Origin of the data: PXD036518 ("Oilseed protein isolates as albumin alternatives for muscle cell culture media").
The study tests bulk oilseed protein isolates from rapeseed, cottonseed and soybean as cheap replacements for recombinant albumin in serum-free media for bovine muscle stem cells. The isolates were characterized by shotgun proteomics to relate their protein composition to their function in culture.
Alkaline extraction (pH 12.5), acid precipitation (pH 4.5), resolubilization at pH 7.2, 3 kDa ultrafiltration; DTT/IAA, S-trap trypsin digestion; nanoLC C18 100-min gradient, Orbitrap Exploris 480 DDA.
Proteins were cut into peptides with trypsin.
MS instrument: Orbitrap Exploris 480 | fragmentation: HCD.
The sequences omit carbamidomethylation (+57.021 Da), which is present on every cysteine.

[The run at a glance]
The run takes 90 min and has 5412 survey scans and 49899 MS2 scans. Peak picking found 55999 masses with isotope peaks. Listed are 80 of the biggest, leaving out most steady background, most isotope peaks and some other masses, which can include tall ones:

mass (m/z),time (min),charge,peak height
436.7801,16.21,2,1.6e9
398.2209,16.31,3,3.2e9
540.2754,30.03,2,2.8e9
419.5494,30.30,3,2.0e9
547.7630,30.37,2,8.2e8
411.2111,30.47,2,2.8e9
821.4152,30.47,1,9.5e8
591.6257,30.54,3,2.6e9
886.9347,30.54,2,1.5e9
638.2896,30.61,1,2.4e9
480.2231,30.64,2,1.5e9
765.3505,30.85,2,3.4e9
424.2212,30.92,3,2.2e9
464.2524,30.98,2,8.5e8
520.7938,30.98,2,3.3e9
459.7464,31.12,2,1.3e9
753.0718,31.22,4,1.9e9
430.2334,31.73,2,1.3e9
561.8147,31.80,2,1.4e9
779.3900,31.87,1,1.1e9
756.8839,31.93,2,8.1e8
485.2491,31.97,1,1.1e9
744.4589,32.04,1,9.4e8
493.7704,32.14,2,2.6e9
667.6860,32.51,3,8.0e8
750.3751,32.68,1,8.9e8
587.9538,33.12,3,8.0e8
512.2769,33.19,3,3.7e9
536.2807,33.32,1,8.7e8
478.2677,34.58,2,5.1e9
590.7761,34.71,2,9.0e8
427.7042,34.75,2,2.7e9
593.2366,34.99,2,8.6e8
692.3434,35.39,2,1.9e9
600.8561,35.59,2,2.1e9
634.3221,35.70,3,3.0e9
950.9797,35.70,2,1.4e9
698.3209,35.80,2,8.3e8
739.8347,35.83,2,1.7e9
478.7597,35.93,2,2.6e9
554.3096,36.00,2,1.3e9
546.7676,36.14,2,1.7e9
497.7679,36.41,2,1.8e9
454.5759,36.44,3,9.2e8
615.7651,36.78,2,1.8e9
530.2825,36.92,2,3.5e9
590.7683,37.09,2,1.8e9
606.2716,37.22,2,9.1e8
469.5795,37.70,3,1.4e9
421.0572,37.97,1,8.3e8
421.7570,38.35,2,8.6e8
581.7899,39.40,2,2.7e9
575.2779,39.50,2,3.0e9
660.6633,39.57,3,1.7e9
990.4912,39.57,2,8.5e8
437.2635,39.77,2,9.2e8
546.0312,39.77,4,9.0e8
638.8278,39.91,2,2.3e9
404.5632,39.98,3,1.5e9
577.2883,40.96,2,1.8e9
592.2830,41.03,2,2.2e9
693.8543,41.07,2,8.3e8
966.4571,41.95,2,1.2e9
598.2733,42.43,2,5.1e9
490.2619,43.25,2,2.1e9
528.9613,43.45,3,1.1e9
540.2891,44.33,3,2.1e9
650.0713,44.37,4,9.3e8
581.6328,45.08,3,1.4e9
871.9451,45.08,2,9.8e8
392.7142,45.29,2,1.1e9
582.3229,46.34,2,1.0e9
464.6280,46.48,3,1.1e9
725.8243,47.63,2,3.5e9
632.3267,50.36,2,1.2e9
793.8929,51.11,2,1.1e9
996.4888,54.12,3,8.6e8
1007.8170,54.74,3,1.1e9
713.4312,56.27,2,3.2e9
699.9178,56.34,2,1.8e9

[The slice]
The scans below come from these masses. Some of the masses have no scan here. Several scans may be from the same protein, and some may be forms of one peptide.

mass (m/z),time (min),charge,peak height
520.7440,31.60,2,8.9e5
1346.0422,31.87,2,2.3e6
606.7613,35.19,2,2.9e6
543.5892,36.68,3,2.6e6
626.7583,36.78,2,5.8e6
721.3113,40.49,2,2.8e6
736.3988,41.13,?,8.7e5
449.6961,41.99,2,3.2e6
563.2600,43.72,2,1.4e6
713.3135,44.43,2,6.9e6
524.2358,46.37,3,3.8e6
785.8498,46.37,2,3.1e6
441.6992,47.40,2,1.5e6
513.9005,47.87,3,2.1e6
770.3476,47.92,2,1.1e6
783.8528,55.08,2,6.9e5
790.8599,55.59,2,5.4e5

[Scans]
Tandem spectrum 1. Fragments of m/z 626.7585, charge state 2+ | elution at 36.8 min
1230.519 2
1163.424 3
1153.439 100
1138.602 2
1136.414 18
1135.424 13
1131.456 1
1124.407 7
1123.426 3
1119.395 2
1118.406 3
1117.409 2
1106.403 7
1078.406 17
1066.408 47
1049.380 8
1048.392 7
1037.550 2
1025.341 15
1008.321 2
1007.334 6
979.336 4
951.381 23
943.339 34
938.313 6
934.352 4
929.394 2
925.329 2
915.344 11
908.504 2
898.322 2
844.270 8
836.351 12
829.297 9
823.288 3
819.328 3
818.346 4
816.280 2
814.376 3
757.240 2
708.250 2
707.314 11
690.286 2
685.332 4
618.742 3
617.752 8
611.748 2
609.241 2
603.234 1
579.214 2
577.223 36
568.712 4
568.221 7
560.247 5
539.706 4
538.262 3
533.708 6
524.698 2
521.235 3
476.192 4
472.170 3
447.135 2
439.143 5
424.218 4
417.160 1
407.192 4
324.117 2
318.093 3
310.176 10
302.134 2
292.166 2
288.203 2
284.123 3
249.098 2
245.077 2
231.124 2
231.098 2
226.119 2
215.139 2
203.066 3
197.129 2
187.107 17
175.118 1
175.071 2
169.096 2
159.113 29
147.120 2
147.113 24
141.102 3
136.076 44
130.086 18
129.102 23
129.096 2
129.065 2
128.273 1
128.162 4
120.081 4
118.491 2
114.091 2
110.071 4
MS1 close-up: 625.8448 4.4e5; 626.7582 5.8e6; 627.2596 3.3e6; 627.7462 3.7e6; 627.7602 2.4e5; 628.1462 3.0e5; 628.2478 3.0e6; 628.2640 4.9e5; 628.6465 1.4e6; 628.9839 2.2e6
Sequence: VSDDEFNNYK plus a sodium ion in place of a proton (+21.982 Da), site not determined
Assignment confidence: 0.90
Source protein: Trypsin inhibitor A (KTI3, P01070) (or a close relative)
Labelled peaks: y1+ +K = 147.113; y2+ +Y = 310.176; y3+ +N = 424.218; y4+ +N = 538.262; y5+ +F = 685.332; y6+ +E = 814.376; y7+ +D(na) = 951.381; y7++ = 476.192; y8+ +D = 1066.408; y8++ = 533.708; y9+ +S = 1153.439; y9++ = 577.223; b2+ +VS = 187.107; b3+ +D = 302.134; b4+ +D(na) = 439.143; b7+ +EFN = 829.297; b8+ +N = 943.339; b9+ +Y = 1106.403; y1-H2O+ = 129.102; y1-NH3+ = 130.086; y2-H2O+ = 292.166; y3-NH3+ = 407.192; y4-NH3+ = 521.235; y7-NH3+ = 934.352; y8-H2O+ = 1048.392; y8-NH3+ = 1049.380; y8-H2O++ = 524.698; y9-H2O+ = 1135.424; y9-NH3+ = 1136.414; y9-H2O++ = 568.221; y9-NH3++ = 568.712; b2-H2O+ = 169.096; b3-H2O+ = 284.123; b8-H2O+ = 925.329; a2+ = 159.113; a8+ = 915.344; a9+ = 1078.406; parent-H2O++ = 617.752; int SD-CO = 175.071; int SD = 203.066; imm. F = 120.081; imm. Y = 136.076

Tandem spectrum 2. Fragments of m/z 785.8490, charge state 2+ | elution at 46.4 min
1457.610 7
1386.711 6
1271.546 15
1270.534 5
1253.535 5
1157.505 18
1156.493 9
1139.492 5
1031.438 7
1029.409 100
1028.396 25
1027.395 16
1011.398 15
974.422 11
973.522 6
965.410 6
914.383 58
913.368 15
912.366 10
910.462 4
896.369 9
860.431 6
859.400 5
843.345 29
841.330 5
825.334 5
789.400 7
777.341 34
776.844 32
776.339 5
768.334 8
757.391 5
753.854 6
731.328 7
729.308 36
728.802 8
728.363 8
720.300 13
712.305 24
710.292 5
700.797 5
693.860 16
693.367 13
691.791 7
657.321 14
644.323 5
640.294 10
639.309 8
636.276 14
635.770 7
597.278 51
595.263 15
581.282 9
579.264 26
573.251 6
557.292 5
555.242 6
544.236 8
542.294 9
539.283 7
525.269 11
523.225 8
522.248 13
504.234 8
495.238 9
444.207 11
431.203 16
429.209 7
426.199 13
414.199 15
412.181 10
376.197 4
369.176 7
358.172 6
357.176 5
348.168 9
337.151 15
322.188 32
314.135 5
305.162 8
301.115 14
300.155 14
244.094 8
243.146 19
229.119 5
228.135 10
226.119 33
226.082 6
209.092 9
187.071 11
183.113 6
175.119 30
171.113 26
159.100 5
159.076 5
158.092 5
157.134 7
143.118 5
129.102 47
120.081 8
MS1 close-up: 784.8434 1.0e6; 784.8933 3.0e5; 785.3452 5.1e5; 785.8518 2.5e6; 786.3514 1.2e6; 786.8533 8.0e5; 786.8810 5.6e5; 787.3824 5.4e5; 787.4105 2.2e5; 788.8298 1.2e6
Sequence: IGENKDAMDGW(diox)FR
Assignment confidence: 0.90
Source protein: Trypsin inhibitor A (KTI3, P01070)
Labelled peaks: y1+ +R = 175.119; y2+ +F = 322.188; y4+ +GW(diox) = 597.278; y5+ +D = 712.305; y6+ +M = 843.345; y7+ +A = 914.383; y8+ +D = 1029.409; y9+ +K = 1157.505; y10+ +N = 1271.546; y10++ = 636.276; y11++ +E = 700.797; y12+ +G = 1457.610; y12++ = 729.308; b2+ +IG = 171.113; b3+ +E = 300.155; b4+ +N = 414.199; b5+ +K = 542.294; b6+ +D = 657.321; b7+ +A = 728.363; b8+ +M = 859.400; b9+ +D = 974.422; b10+ +G = 1031.438; y1-NH3+ = 158.092; y2-NH3+ = 305.162; y3-H2O+ = 522.248; y3-NH3+ = 523.225; y4-H2O+ = 579.264; y6-H2O+ = 825.334; y7-H2O+ = 896.369; y8-H2O+ = 1011.398; y9-H2O+ = 1139.492; y10-H2O+ = 1253.535; y11-H2O++ = 691.791; y12-H2O++ = 720.300; b5-NH3+ = 525.269; b6-H2O+ = 639.309; b6-NH3+ = 640.294; a2+ = 143.118; parent-H2O++ = 776.844; parent-NH3++ = 777.341; int GE-CO = 159.076; int GE = 187.071; int EN-H2O = 226.082; int NK = 243.146; int EN = 244.094; int GEN = 301.115; int NKD = 358.172; int GENK = 429.209; imm. F = 120.081

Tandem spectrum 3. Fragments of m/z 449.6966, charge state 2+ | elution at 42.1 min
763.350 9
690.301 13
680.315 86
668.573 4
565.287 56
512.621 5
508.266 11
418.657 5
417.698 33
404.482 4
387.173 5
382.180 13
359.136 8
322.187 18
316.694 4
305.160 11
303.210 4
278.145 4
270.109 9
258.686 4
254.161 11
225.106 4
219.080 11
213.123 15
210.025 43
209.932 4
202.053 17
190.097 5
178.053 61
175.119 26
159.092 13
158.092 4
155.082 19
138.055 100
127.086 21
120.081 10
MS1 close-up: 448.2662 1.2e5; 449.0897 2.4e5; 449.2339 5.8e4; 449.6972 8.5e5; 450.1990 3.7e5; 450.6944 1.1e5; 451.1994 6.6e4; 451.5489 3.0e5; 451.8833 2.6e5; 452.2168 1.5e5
Sequence: AM(ox)DGWFR
Assignment confidence: 0.99
Source protein: Trypsin inhibitor A (KTI3, P01070)
Labelled peaks: y1+ +R = 175.119; y2+ +F = 322.187; y3+ +W = 508.266; y4+ +G = 565.287; y5+ +D = 680.315; b2+ +AM(ox) = 219.080; y1-NH3+ = 158.092; y2-NH3+ = 305.160; y6-CH4SO+ = 763.350; b2-CH4SO+ = 155.082; b3-CH4SO+ = 270.109; parent-CH4SO++ = 417.698; int DGW = 359.136; imm. F = 120.081; imm. W = 159.092

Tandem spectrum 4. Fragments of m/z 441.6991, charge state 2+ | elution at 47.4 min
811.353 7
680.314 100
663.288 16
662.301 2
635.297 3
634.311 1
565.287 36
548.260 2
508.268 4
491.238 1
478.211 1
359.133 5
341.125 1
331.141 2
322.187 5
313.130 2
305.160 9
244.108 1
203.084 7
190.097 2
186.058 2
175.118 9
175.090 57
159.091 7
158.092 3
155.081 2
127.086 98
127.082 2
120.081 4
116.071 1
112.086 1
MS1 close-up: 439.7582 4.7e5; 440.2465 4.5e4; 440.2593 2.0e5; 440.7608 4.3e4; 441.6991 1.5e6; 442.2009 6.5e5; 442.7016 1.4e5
Compared with scan 3, the neutral mass is about 16.00 Da lighter. The peaks in common include that scan's y1+, y2+, y3+, y4+ and y5+. Moved by the same mass: scan 3's b2+ to 203.084.
Sequence: AMDGWFR
Assignment confidence: 0.99
Source protein: Trypsin inhibitor A (KTI3, P01070)
Labelled peaks: y1+ +R = 175.118; y2+ +F = 322.187; y3+ +W = 508.268; y4+ +G = 565.287; y5+ +D = 680.314; y6+ +M = 811.353; b2+ +AM = 203.084; y1-NH3+ = 158.092; y2-NH3+ = 305.160; y3-NH3+ = 491.238; y4-NH3+ = 548.260; y5-H2O+ = 662.301; y5-NH3+ = 663.288; a2+ = 175.090; int GW = 244.108; int DGW = 359.133; imm. R-NH3 = 112.086; imm. F = 120.081; imm. W = 159.091

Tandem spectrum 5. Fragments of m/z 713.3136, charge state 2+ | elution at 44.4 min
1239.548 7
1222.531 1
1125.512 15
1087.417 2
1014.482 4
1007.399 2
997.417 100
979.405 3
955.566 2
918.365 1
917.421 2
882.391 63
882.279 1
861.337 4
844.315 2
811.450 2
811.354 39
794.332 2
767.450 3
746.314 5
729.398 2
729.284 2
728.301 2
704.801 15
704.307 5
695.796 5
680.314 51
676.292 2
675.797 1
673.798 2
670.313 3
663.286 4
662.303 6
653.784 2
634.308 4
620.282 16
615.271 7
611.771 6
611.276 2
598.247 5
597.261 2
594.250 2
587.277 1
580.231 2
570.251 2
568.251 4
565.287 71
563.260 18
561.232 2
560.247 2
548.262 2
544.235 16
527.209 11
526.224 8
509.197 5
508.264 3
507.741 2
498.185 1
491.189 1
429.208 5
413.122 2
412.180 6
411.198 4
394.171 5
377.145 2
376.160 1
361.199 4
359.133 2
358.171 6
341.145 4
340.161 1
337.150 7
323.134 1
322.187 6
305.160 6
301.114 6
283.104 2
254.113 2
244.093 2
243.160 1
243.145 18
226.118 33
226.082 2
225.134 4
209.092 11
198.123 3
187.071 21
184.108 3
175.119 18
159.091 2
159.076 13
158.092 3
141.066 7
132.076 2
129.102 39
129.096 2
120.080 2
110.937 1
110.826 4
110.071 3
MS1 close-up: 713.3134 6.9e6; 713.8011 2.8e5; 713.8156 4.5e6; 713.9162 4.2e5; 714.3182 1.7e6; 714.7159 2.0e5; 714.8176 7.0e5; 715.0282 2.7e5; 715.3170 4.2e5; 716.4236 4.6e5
Compared with scan 4, this peptide measures about 543.23 Da heavier. Recurring here: that scan's y1+, y2+, y3+, y4+, y5+ and y6+. Moved by the same mass: scan 4's b2+ to 746.314 (b7+ here).
Sequence: GENKDAMDGWFR
Assignment confidence: 0.99
Source protein: Trypsin inhibitor A (KTI3, P01070)
Labelled peaks: y1+ +R = 175.119; y2+ +F = 322.187; y3+ +W = 508.264; y4+ +G = 565.287; y5+ +D = 680.314; y6+ +M = 811.354; y7+ +A = 882.391; y8+ +D = 997.417; y9+ +K = 1125.512; y9++ = 563.260; y10+ +N = 1239.548; y10++ = 620.282; b2+ +GE = 187.071; b3+ +N = 301.114; b4+ +K = 429.208; b5+ +D = 544.235; b6+ +A = 615.271; b7+ +M = 746.314; b8+ +D = 861.337; b9+ +G = 918.365; y1-NH3+ = 158.092; y2-NH3+ = 305.160; y4-NH3+ = 548.262; y5-H2O+ = 662.303; y5-NH3+ = 663.286; y6-NH3+ = 794.332; y8-H2O+ = 979.405; y10-NH3+ = 1222.531; y10-H2O++ = 611.276; y10-NH3++ = 611.771; y11-H2O++ = 675.797; y11-NH3++ = 676.292; b3-H2O+ = 283.104; b4-H2O+ = 411.198; b4-NH3+ = 412.180; b5-H2O+ = 526.224; b5-NH3+ = 527.209; b6-H2O+ = 597.261; b6-NH3+ = 598.247; b7-H2O+ = 728.301; b7-NH3+ = 729.284; b8-NH3+ = 844.315; b10-NH3+ = 1087.417; a2+ = 159.076; a6+ = 587.277; parent-H2O++ = 704.307; parent-NH3++ = 704.801; int EN-H2O = 226.082; int NK = 243.145; int EN = 244.093; int NKD = 358.171; int DGW = 359.133; imm. F = 120.080; imm. W = 159.091

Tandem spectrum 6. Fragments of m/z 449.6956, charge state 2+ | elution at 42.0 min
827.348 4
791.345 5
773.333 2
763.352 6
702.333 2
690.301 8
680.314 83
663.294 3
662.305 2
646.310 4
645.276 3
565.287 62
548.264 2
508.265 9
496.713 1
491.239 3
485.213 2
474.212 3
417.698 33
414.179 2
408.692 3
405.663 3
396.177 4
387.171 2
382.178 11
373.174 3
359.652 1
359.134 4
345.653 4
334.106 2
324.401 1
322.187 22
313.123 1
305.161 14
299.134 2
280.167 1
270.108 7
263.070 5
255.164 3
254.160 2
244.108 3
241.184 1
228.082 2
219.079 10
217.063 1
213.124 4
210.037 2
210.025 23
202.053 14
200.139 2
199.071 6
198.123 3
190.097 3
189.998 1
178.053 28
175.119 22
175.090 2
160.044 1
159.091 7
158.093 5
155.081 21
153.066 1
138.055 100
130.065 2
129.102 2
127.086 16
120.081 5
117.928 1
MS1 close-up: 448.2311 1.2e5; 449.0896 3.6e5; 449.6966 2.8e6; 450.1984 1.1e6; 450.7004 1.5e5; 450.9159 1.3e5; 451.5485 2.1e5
Same precursor as scan 3 and at about the same time. Recurring here: that scan's b2+, y1+, y2+, y3+, y4+ and y5+.
Sequence: AM(ox)DGWFR
Assignment confidence: 0.99
Source protein: Trypsin inhibitor A (KTI3, P01070)
Labelled peaks: y1+ +R = 175.119; y2+ +F = 322.187; y3+ +W = 508.265; y4+ +G = 565.287; y5+ +D = 680.314; y6+ +M(ox) = 827.348; y6++ = 414.179; b2+ +AM(ox) = 219.079; b3+ +D = 334.106; y1-NH3+ = 158.093; y2-NH3+ = 305.161; y3-NH3+ = 491.239; y4-NH3+ = 548.264; y5-H2O+ = 662.305; y5-NH3+ = 663.294; y6-CH4SO+ = 763.352; y6-CH4SO++ = 382.178; y6-NH3++ = 405.663; b2-CH4SO+ = 155.081; b3-CH4SO+ = 270.108; parent-CH4SO++ = 417.698; int GW = 244.108; int M(ox)D = 263.070; int DGW = 359.134; imm. F = 120.081; imm. W = 159.091

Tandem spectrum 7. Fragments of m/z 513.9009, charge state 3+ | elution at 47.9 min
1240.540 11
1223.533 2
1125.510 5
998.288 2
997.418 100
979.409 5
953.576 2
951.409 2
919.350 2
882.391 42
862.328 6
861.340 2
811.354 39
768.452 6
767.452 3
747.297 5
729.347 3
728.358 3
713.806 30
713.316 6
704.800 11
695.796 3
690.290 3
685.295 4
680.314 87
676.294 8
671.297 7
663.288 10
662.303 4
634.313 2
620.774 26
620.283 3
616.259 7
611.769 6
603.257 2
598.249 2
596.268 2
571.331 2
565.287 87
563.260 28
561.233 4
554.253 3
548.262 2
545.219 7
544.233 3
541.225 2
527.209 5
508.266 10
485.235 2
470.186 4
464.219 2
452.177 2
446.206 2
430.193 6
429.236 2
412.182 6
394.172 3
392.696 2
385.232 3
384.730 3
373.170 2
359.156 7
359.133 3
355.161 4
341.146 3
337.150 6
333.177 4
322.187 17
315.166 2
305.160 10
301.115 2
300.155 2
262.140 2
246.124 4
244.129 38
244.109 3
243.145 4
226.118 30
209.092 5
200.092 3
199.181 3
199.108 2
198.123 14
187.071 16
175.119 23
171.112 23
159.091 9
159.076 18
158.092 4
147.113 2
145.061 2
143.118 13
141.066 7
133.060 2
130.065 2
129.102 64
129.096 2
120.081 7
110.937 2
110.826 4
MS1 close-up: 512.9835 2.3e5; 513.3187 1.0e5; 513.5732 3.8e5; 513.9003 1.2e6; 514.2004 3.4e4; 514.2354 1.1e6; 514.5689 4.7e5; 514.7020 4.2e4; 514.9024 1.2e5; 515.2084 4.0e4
Relative to scan 2, this peptide measures about 31.00 Da lighter. The peaks in common include that scan's b2+, b3+, y1+ and y2+. Moved by the same mass, divided by the ion's charge: that scan's y10+ to 1240.540, y10++ to 620.774, y11++ to 685.295, y12++ to 713.806.
Sequence: IGEN(deam)KDAMDGWFR
Assignment confidence: 0.99
Source protein: Trypsin inhibitor A (KTI3, P01070)
Labelled peaks: y1+ +R = 175.119; y2+ +F = 322.187; y3+ +W = 508.266; y4+ +G = 565.287; y5+ +D = 680.314; y6+ +M = 811.354; y7+ +A = 882.391; y8+ +D = 997.418; y9+ +K = 1125.510; y9++ = 563.260; y10+ +N(deam) = 1240.540; y10++ = 620.774; y11++ +E = 685.295; y12++ +G = 713.806; b2+ +IG = 171.112; b3+ +E = 300.155; b7+ = 729.347; y1-NH3+ = 158.092; y2-NH3+ = 305.160; y3-NH3++ = 246.124; y4-NH3+ = 548.262; y5-H2O+ = 662.303; y5-NH3+ = 663.288; y8-H2O+ = 979.409; y9-H2O++ = 554.253; y10-H2O++ = 611.769; y11-H2O++ = 676.294; y12-H2O++ = 704.800; a2+ = 143.118; int GE-CO = 159.076; int GE = 187.071; int GW = 244.109; int N(deam)K = 244.129; int KDA = 315.166; int EN(deam)K-H2O = 355.161; int DGW = 359.133; int N(deam)KD = 359.156; int EN(deam)K = 373.170; int GEN(deam)K = 430.193; int KDAM = 446.206; imm. F = 120.081; imm. W = 159.091

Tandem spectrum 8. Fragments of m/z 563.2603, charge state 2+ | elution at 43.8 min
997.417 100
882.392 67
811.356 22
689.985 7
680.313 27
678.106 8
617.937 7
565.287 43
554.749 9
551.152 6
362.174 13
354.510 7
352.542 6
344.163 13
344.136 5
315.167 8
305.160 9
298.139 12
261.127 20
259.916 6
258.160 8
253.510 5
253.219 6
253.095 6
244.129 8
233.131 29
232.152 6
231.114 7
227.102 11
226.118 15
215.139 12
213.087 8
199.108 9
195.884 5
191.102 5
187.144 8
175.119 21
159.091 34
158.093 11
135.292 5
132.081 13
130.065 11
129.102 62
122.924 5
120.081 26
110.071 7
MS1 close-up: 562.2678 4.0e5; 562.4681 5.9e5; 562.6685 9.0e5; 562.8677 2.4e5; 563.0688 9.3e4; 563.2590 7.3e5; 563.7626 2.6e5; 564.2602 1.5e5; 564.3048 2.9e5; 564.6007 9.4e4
Against scan 4, the neutral mass is about 243.12 Da heavier. Recurring here: scan 4's y1+, y4+, y5+ and y6+.
Sequence: KDAMDGWFR
Assignment confidence: 0.99
Source protein: Trypsin inhibitor A (KTI3, P01070)
Labelled peaks: y1+ +R = 175.119; y4+ +GWF = 565.287; y5+ +D = 680.313; y6+ +M = 811.356; y7+ +A = 882.392; y8+ +D = 997.417; b2+ +KD = 244.129; b3+ +A = 315.167; y1-NH3+ = 158.093; y2-NH3+ = 305.160; b2-H2O+ = 226.118; b2-NH3+ = 227.102; b3-NH3+ = 298.139; parent-NH3++ = 554.749; imm. F = 120.081; imm. W = 159.091

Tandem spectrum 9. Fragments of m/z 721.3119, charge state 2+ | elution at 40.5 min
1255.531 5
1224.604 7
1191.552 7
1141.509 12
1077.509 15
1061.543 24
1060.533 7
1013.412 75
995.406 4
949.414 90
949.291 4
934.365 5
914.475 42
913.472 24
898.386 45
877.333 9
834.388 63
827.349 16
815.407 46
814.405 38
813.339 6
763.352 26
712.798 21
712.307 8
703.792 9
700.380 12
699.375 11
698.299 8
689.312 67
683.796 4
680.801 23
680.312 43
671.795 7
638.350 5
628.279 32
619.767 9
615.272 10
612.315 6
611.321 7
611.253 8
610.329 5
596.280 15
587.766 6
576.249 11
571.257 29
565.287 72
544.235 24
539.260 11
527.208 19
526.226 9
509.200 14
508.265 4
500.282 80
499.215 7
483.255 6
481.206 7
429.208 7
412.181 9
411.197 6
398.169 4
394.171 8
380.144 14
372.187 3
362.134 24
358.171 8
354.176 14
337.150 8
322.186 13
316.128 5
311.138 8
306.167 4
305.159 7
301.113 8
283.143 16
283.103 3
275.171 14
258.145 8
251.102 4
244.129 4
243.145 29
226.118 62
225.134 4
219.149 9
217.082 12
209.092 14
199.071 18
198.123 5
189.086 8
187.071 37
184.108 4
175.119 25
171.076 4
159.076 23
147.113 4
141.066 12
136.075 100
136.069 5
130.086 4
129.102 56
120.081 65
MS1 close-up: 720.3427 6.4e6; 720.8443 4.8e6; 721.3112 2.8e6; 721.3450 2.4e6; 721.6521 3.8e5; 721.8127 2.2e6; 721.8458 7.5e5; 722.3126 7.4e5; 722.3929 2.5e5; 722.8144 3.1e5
Relative to scan 5, the neutral mass is about 16.00 Da heavier. Shared peaks include that scan's b4+, b5+, b6+, y1+, y2+, y3+, y4+ and y5+. Shifted by that mass: that scan's b8+ to 877.333, y6+ to 827.349, y7+ to 898.386, y8+ to 1013.412, y9+ to 1141.509.
Sequence: GENKDAM(ox)DGWFR
Assignment confidence: 0.99
Source protein: Trypsin inhibitor A (KTI3, P01070)
Labelled peaks: y1+ +R = 175.119; y2+ +F = 322.186; y3+ +W = 508.265; y4+ +G = 565.287; y5+ +D = 680.312; y6+ +M(ox) = 827.349; y7+ +A = 898.386; y8+ +D = 1013.412; y9+ +K = 1141.509; y9++ = 571.257; y10++ +N = 628.279; b2+ +GE = 187.071; b3+ +N = 301.113; b4+ +K = 429.208; b5+ +D = 544.235; b6+ +A = 615.272; b8+ +M(ox)D = 877.333; y2-NH3+ = 305.159; y6-CH4SO+ = 763.352; y7-CH4SO+ = 834.388; y8-CH4SO+ = 949.414; y8-H2O+ = 995.406; y9-CH4SO+ = 1077.509; y9-CH4SO++ = 539.260; y10-CH4SO+ = 1191.552; y10-CH4SO++ = 596.280; y10-NH3++ = 619.767; y11-H2O++ = 683.796; b3-H2O+ = 283.103; b4-H2O+ = 411.197; b4-NH3+ = 412.181; b5-H2O+ = 526.226; b5-NH3+ = 527.208; b8-CH4SO+ = 813.339; a2+ = 159.076; parent-CH4SO++ = 689.312; parent-H2O++ = 712.307; parent-NH3++ = 712.798; int ENK-H2O = 354.176; int NKD = 358.171; int ENK = 372.187; imm. F = 120.081

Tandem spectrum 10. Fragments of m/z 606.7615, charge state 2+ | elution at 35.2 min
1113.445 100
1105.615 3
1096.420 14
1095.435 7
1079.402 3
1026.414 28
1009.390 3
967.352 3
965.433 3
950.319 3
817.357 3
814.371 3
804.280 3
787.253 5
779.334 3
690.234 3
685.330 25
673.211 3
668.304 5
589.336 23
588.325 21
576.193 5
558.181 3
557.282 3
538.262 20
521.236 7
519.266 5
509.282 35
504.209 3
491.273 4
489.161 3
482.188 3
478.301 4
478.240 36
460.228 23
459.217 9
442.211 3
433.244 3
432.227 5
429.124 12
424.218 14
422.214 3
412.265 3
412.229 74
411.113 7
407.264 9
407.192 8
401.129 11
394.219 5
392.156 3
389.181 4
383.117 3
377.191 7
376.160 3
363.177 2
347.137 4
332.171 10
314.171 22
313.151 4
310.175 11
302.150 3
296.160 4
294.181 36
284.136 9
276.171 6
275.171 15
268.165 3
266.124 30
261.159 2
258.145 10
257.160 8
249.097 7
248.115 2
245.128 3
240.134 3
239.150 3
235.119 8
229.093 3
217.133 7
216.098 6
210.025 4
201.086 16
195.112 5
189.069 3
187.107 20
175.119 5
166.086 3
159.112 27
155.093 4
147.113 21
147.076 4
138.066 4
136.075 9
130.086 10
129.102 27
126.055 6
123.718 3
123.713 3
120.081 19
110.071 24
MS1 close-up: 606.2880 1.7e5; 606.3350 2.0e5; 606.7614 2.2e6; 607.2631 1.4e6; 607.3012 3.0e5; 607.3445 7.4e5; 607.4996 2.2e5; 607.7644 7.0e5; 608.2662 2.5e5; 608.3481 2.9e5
Sequence: VSD(-h2o)DEFNNYK
Assignment confidence: 0.50
Other contenders: VSDD(-h2o)EFNNYK - 0.35; VSDDE(-h2o)FNNYK - 0.05
Source protein: Trypsin inhibitor A (KTI3, P01070) (or a close relative)
Labelled peaks for the first candidate: y1+ +K = 147.113; y2+ +Y = 310.175; y3+ +N = 424.218; y4+ +N = 538.262; y5+ +F = 685.330; y6+ +E = 814.371; y8+ +D(-h2o)D = 1026.414; y9+ +S = 1113.445; b2+ +VS = 187.107; y1-H2O+ = 129.102; y1-NH3+ = 130.086; y3-NH3+ = 407.192; y4-NH3+ = 521.236; y5-NH3+ = 668.304; y8-NH3+ = 1009.390; y9-H2O+ = 1095.435; y9-NH3+ = 1096.420; a2+ = 159.112; int FNN = 376.160; int NNY = 392.156; int SD(-h2o)DE = 429.124; int D(-h2o)DEF = 489.161; imm. F = 120.081; imm. Y = 136.075

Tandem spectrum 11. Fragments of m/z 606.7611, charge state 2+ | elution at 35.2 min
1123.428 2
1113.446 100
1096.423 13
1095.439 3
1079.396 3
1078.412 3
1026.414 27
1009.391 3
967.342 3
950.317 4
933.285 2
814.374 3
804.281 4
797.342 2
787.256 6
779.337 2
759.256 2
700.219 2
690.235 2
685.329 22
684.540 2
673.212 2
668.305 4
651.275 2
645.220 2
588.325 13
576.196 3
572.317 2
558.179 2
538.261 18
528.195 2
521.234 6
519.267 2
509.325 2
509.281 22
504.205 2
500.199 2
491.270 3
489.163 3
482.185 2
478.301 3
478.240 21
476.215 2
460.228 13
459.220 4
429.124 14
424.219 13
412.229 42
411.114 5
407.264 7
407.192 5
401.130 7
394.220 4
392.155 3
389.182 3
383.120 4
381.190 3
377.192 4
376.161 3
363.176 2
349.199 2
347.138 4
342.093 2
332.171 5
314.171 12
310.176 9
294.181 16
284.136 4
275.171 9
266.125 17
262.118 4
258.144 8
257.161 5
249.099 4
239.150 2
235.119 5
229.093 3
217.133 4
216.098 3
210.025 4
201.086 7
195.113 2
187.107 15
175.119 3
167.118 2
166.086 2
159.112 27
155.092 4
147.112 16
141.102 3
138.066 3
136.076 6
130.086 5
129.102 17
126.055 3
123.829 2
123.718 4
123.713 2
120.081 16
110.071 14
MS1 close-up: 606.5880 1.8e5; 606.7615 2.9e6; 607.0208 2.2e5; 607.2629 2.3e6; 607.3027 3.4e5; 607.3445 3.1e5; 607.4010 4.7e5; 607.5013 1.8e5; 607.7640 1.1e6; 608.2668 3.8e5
Against scan 1, this peptide measures about 39.99 Da lighter. Recurring here: that scan's b2+, y1+, y2+, y3+, y4+, y5+ and y6+. Shifted by that mass: that scan's y8+ to 1026.414, y9+ to 1113.446.
Sequence: VSD(-h2o)DEFNNYK
Assignment confidence: 0.50
Other contenders: VSDD(-h2o)EFNNYK - 0.35
Source protein: Trypsin inhibitor A (KTI3, P01070) (or a close relative)
Labelled peaks for the first candidate: y1+ +K = 147.112; y2+ +Y = 310.176; y3+ +N = 424.219; y4+ +N = 538.261; y5+ +F = 685.329; y6+ +E = 814.374; y8+ +D(-h2o)D = 1026.414; y9+ +S = 1113.446; b2+ +VS = 187.107; b5+ +D(-h2o)DE = 528.195; y1-H2O+ = 129.102; y1-NH3+ = 130.086; y3-NH3+ = 407.192; y4-NH3+ = 521.234; y5-NH3+ = 668.305; y6-NH3+ = 797.342; y8-NH3+ = 1009.391; y9-H2O+ = 1095.439; y9-NH3+ = 1096.423; a2+ = 159.112; a5+ = 500.199; int NN = 229.093; int FN = 262.118; int D(-h2o)DE = 342.093; int FNN = 376.161; int NNY = 392.155; int SD(-h2o)DE = 429.124; int D(-h2o)DEF = 489.163; imm. F = 120.081; imm. Y = 136.076

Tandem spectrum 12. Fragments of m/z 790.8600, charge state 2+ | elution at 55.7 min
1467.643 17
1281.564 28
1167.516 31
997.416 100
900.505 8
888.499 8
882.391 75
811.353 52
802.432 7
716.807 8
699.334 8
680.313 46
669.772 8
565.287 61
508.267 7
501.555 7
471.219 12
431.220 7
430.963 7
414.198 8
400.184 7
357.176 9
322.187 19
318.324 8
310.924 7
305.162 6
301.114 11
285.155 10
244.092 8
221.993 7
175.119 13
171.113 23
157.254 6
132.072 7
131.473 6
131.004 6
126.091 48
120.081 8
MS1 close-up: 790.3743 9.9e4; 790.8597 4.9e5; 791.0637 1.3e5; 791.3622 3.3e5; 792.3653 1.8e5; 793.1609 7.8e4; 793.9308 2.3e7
Against scan 2, this peptide measures about 10.02 Da heavier. The peaks in common include that scan's b2+, b4+, y1+ and y2+. Moved by the same mass: scan 2's y9+ to 1167.516, y10+ to 1281.564, y12+ to 1467.643.
Sequence: IGENK(ac)DAMDGWFR
Assignment confidence: 0.90
Source protein: Trypsin inhibitor A (KTI3, P01070)
Labelled peaks: y1+ +R = 175.119; y2+ +F = 322.187; y3+ +W = 508.267; y4+ +G = 565.287; y5+ +D = 680.313; y6+ +M = 811.353; y7+ +A = 882.391; y8+ +D = 997.416; y9+ +K(ac) = 1167.516; y10+ +N = 1281.564; y12+ +GE = 1467.643; b2+ +IG = 171.113; b4+ +EN = 414.198; b6+ +K(ac)D = 699.334; y2-NH3+ = 305.162; int EN = 244.092; int NK(ac) = 285.155; int GEN = 301.114; int K(ac)DA = 357.176; int NK(ac)D = 400.184; int GENK(ac) = 471.219; imm. F = 120.081; imm. K(ac)-NH3 = 126.091

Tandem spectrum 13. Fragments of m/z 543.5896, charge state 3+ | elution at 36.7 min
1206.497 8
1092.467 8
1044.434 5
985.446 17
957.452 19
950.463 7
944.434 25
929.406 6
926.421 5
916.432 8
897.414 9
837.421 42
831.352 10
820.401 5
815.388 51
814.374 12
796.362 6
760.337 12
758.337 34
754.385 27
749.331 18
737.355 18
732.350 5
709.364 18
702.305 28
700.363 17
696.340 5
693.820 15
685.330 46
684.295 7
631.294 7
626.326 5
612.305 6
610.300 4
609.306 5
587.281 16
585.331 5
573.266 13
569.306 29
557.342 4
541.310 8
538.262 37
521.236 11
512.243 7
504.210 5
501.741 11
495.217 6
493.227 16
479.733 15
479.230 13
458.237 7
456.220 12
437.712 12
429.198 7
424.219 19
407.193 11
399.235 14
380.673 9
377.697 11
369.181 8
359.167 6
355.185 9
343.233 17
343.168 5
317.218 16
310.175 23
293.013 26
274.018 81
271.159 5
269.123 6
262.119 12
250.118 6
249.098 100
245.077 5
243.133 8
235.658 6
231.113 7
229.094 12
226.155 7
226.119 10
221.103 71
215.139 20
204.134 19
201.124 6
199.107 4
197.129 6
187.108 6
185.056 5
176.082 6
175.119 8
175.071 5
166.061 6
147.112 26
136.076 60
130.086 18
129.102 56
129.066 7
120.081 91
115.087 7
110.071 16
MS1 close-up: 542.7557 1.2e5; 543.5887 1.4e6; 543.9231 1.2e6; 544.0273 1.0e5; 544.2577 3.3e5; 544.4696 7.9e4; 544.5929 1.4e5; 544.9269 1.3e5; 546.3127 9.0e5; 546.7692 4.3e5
Sequence: IERVSDDEFNNYK
Assignment confidence: 0.50
Other contenders: LERVSDDEFNNYK - 0.50
Source protein: Trypsin inhibitor A (KTI3, P01070) (or a close relative)
Labelled peaks for the first candidate: y1+ +K = 147.112; y2+ +Y = 310.175; y3+ +N = 424.219; y4+ +N = 538.262; y5+ +F = 685.330; y5++ = 343.168; y6+ +E = 814.374; y7+ +D = 929.406; y8+ +D = 1044.434; y11++ +RVS = 693.820; y12++ +E = 758.337; b2+ +IE = 243.133; b3+ +R = 399.235; b5+ +VS = 585.331; b6+ +D = 700.363; b7+ +D = 815.388; b8+ +E = 944.434; y1-H2O+ = 129.102; y1-NH3+ = 130.086; y3-NH3+ = 407.193; y4-NH3+ = 521.236; y6-H2O+ = 796.362; y12-H2O++ = 749.331; b8-H2O+ = 926.421; a2+ = 215.139; a5+ = 557.342; a8+ = 916.432; int RVSD = 458.237; imm. F = 120.081; imm. Y = 136.076

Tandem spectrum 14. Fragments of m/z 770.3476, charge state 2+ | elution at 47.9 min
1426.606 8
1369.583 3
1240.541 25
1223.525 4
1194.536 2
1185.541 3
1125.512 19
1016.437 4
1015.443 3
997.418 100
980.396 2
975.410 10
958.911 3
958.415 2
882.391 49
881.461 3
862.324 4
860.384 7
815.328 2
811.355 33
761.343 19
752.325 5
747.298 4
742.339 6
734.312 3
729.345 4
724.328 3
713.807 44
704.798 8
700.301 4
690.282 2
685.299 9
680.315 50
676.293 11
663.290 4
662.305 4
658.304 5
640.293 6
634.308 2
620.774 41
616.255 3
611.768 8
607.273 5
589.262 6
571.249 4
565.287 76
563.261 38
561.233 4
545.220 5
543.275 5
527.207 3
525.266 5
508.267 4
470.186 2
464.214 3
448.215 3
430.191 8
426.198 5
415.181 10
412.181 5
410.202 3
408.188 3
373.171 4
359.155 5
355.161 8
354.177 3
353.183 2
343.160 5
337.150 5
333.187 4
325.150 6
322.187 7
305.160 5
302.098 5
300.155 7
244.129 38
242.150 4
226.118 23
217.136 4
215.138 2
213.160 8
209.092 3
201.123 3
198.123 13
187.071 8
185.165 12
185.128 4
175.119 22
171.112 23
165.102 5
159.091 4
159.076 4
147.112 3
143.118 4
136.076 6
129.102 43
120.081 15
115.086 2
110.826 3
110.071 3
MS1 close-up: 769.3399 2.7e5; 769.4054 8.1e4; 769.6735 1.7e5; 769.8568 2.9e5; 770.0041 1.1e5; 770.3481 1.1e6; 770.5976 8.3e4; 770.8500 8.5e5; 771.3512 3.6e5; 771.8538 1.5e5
Same neutral mass as scan 7, in a different charge state and at about the same time. Shared peaks include scan 7's y7+, y8+, y9+, y9++, y10+, y10++, y11++ and y12++.
Sequence: IGEN(deam)KDAMDGWFR
Assignment confidence: 0.99
Source protein: Trypsin inhibitor A (KTI3, P01070)
Labelled peaks: y1+ +R = 175.119; y2+ +F = 322.187; y3+ +W = 508.267; y4+ +G = 565.287; y5+ +D = 680.315; y6+ +M = 811.355; y7+ +A = 882.391; y8+ +D = 997.418; y9+ +K = 1125.512; y9++ = 563.261; y10+ +N(deam) = 1240.541; y10++ = 620.774; y11+ +E = 1369.583; y11++ = 685.299; y12+ +G = 1426.606; y12++ = 713.807; b2+ +IG = 171.112; b3+ +E = 300.155; b4+ +N(deam) = 415.181; b5+ +K = 543.275; b6+ +D = 658.304; b7+ +A = 729.345; b8+ +M = 860.384; b9+ +D = 975.410; y2-NH3+ = 305.160; y5-H2O+ = 662.305; y5-NH3+ = 663.290; y8-NH3+ = 980.396; y10-NH3+ = 1223.525; y10-H2O++ = 611.768; y11-H2O++ = 676.293; y12-H2O++ = 704.798; b5-H2O+ = 525.266; b6-H2O+ = 640.293; a2+ = 143.118; parent-H2O++ = 761.343; int GE-CO = 159.076; int GE = 187.071; int N(deam)K = 244.129; int GEN(deam) = 302.098; int EN(deam)K-H2O = 355.161; int N(deam)KD = 359.155; int EN(deam)K = 373.171; int GEN(deam)K = 430.191; imm. F = 120.081; imm. W = 159.091

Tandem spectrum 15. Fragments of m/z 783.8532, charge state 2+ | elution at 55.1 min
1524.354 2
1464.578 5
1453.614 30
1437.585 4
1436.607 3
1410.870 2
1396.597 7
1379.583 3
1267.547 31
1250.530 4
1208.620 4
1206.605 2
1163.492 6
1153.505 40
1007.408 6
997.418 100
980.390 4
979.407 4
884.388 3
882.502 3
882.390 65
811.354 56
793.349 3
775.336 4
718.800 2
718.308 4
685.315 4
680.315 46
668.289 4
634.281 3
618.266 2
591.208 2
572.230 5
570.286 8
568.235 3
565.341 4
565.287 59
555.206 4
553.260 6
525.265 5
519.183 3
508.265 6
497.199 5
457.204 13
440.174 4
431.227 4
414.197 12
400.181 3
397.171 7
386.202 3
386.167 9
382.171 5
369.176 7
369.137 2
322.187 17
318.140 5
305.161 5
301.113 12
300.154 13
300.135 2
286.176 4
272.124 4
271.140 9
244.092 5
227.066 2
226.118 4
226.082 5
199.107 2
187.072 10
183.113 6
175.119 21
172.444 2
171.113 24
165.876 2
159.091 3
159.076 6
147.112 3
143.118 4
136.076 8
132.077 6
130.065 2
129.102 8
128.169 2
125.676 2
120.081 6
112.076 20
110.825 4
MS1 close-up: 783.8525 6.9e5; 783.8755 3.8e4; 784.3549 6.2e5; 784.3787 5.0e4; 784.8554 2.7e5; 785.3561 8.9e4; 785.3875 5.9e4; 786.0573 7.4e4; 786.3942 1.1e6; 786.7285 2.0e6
Compared with scan 2, the neutral mass is about 3.99 Da lighter. Recurring here: that scan's b2+, b3+, b4+, y1+ and y2+. Moved by the same mass, divided by the ion's charge: scan 2's y9+ to 1153.505, y10+ to 1267.547, y10++ to 634.281, y12+ to 1453.614.
Sequence: IGENK(fo)DAMDGWFR
Assignment confidence: 0.90
Source protein: Trypsin inhibitor A (KTI3, P01070)
Labelled peaks: y1+ +R = 175.119; y2+ +F = 322.187; y3+ +W = 508.265; y4+ +G = 565.287; y5+ +D = 680.315; y6+ +M = 811.354; y7+ +A = 882.390; y8+ +D = 997.418; y9+ +K(fo) = 1153.505; y10+ +N = 1267.547; y10++ = 634.281; y11+ +E = 1396.597; y12+ +G = 1453.614; b2+ +IG = 171.113; b3+ +E = 300.154; b4+ +N = 414.197; b5+ +K(fo) = 570.286; b6+ +D = 685.315; y2-NH3+ = 305.161; y6-H2O+ = 793.349; y8-H2O+ = 979.407; y8-NH3+ = 980.390; y10-NH3+ = 1250.530; y12-H2O++ = 718.308; y12-NH3++ = 718.800; b4-NH3+ = 397.171; b5-NH3+ = 553.260; b6-NH3+ = 668.289; a2+ = 143.118; a4+ = 386.202; parent-NH3++ = 775.336; int GE-CO = 159.076; int GE = 187.072; int EN-H2O = 226.082; int EN = 244.092; int NK(fo) = 271.140; int K(fo)D = 272.124; int GEN = 301.113; int ENK(fo)-H2O = 382.171; int NK(fo)D = 386.167; int ENK(fo) = 400.181; int GENK(fo) = 457.204; imm. F = 120.081; imm. W = 159.091

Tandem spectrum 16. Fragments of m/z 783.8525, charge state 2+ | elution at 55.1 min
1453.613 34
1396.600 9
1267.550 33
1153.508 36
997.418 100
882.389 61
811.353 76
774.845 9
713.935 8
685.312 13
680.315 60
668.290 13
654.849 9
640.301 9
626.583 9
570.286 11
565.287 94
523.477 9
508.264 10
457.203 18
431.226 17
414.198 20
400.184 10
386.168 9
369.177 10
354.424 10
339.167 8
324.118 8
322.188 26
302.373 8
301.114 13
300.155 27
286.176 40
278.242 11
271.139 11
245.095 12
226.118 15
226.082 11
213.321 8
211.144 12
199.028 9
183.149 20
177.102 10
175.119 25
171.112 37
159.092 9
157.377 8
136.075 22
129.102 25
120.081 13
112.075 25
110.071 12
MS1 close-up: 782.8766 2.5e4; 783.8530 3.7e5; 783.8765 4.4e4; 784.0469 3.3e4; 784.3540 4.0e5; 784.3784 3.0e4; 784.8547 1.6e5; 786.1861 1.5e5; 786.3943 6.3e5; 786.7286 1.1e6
The same precursor as scan 15 and at about the same time. Recurring here: that scan's y5+, y6+, y7+, y8+, y9+, y10+, y11+ and y12+.
Sequence: IGENK(fo)DAMDGWFR
Assignment confidence: 0.90
Source protein: Trypsin inhibitor A (KTI3, P01070)
Labelled peaks: y1+ +R = 175.119; y2+ +F = 322.188; y3+ +W = 508.264; y4+ +G = 565.287; y5+ +D = 680.315; y6+ +M = 811.353; y7+ +A = 882.389; y8+ +D = 997.418; y9+ +K(fo) = 1153.508; y10+ +N = 1267.550; y11+ +E = 1396.600; y12+ +G = 1453.613; b2+ +IG = 171.112; b3+ +E = 300.155; b4+ +N = 414.198; b5+ +K(fo) = 570.286; b6+ +D = 685.312; b6-NH3+ = 668.290; parent-H2O++ = 774.845; int NK(fo) = 271.139; int GEN = 301.114; int NK(fo)D = 386.168; int ENK(fo) = 400.184; int GENK(fo) = 457.203; imm. F = 120.081; imm. W = 159.092

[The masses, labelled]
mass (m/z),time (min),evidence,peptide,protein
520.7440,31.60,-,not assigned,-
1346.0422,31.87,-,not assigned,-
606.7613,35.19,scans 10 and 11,VSD(-h2o)DEFNNYK (site uncertain),KTI3 (or a close relative)
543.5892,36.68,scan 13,IERVSDDEFNNYK (I or L uncertain),KTI3 (or a close relative)
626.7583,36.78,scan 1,VSDDEFNNYK + a sodium ion in place of a proton (+21.982 Da) (site open),KTI3 (or a close relative)
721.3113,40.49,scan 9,GENKDAM(ox)DGWFR,KTI3
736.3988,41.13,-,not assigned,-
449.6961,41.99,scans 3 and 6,AM(ox)DGWFR,KTI3
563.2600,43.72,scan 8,KDAMDGWFR,KTI3
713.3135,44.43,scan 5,GENKDAMDGWFR,KTI3
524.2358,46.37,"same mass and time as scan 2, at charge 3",IGENKDAMDGW(diox)FR,KTI3
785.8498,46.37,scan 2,IGENKDAMDGW(diox)FR,KTI3
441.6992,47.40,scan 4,AMDGWFR,KTI3
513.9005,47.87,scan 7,IGEN(deam)KDAMDGWFR,KTI3
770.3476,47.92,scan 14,IGEN(deam)KDAMDGWFR,KTI3
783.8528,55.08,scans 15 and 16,IGENK(fo)DAMDGWFR,KTI3
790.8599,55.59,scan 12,IGENK(ac)DAMDGWFR,KTI3

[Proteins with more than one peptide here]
- Scans 1, 2, 3, 4, 5, 6, 7, 8, 9, 10, 11, 12, 13, 14, 15 and 16: 6 peptides of Trypsin inhibitor A (KTI3, P01070). These scans cover residues 131-156 of its 216 residues. 2 of the peptides could also come from a close relative.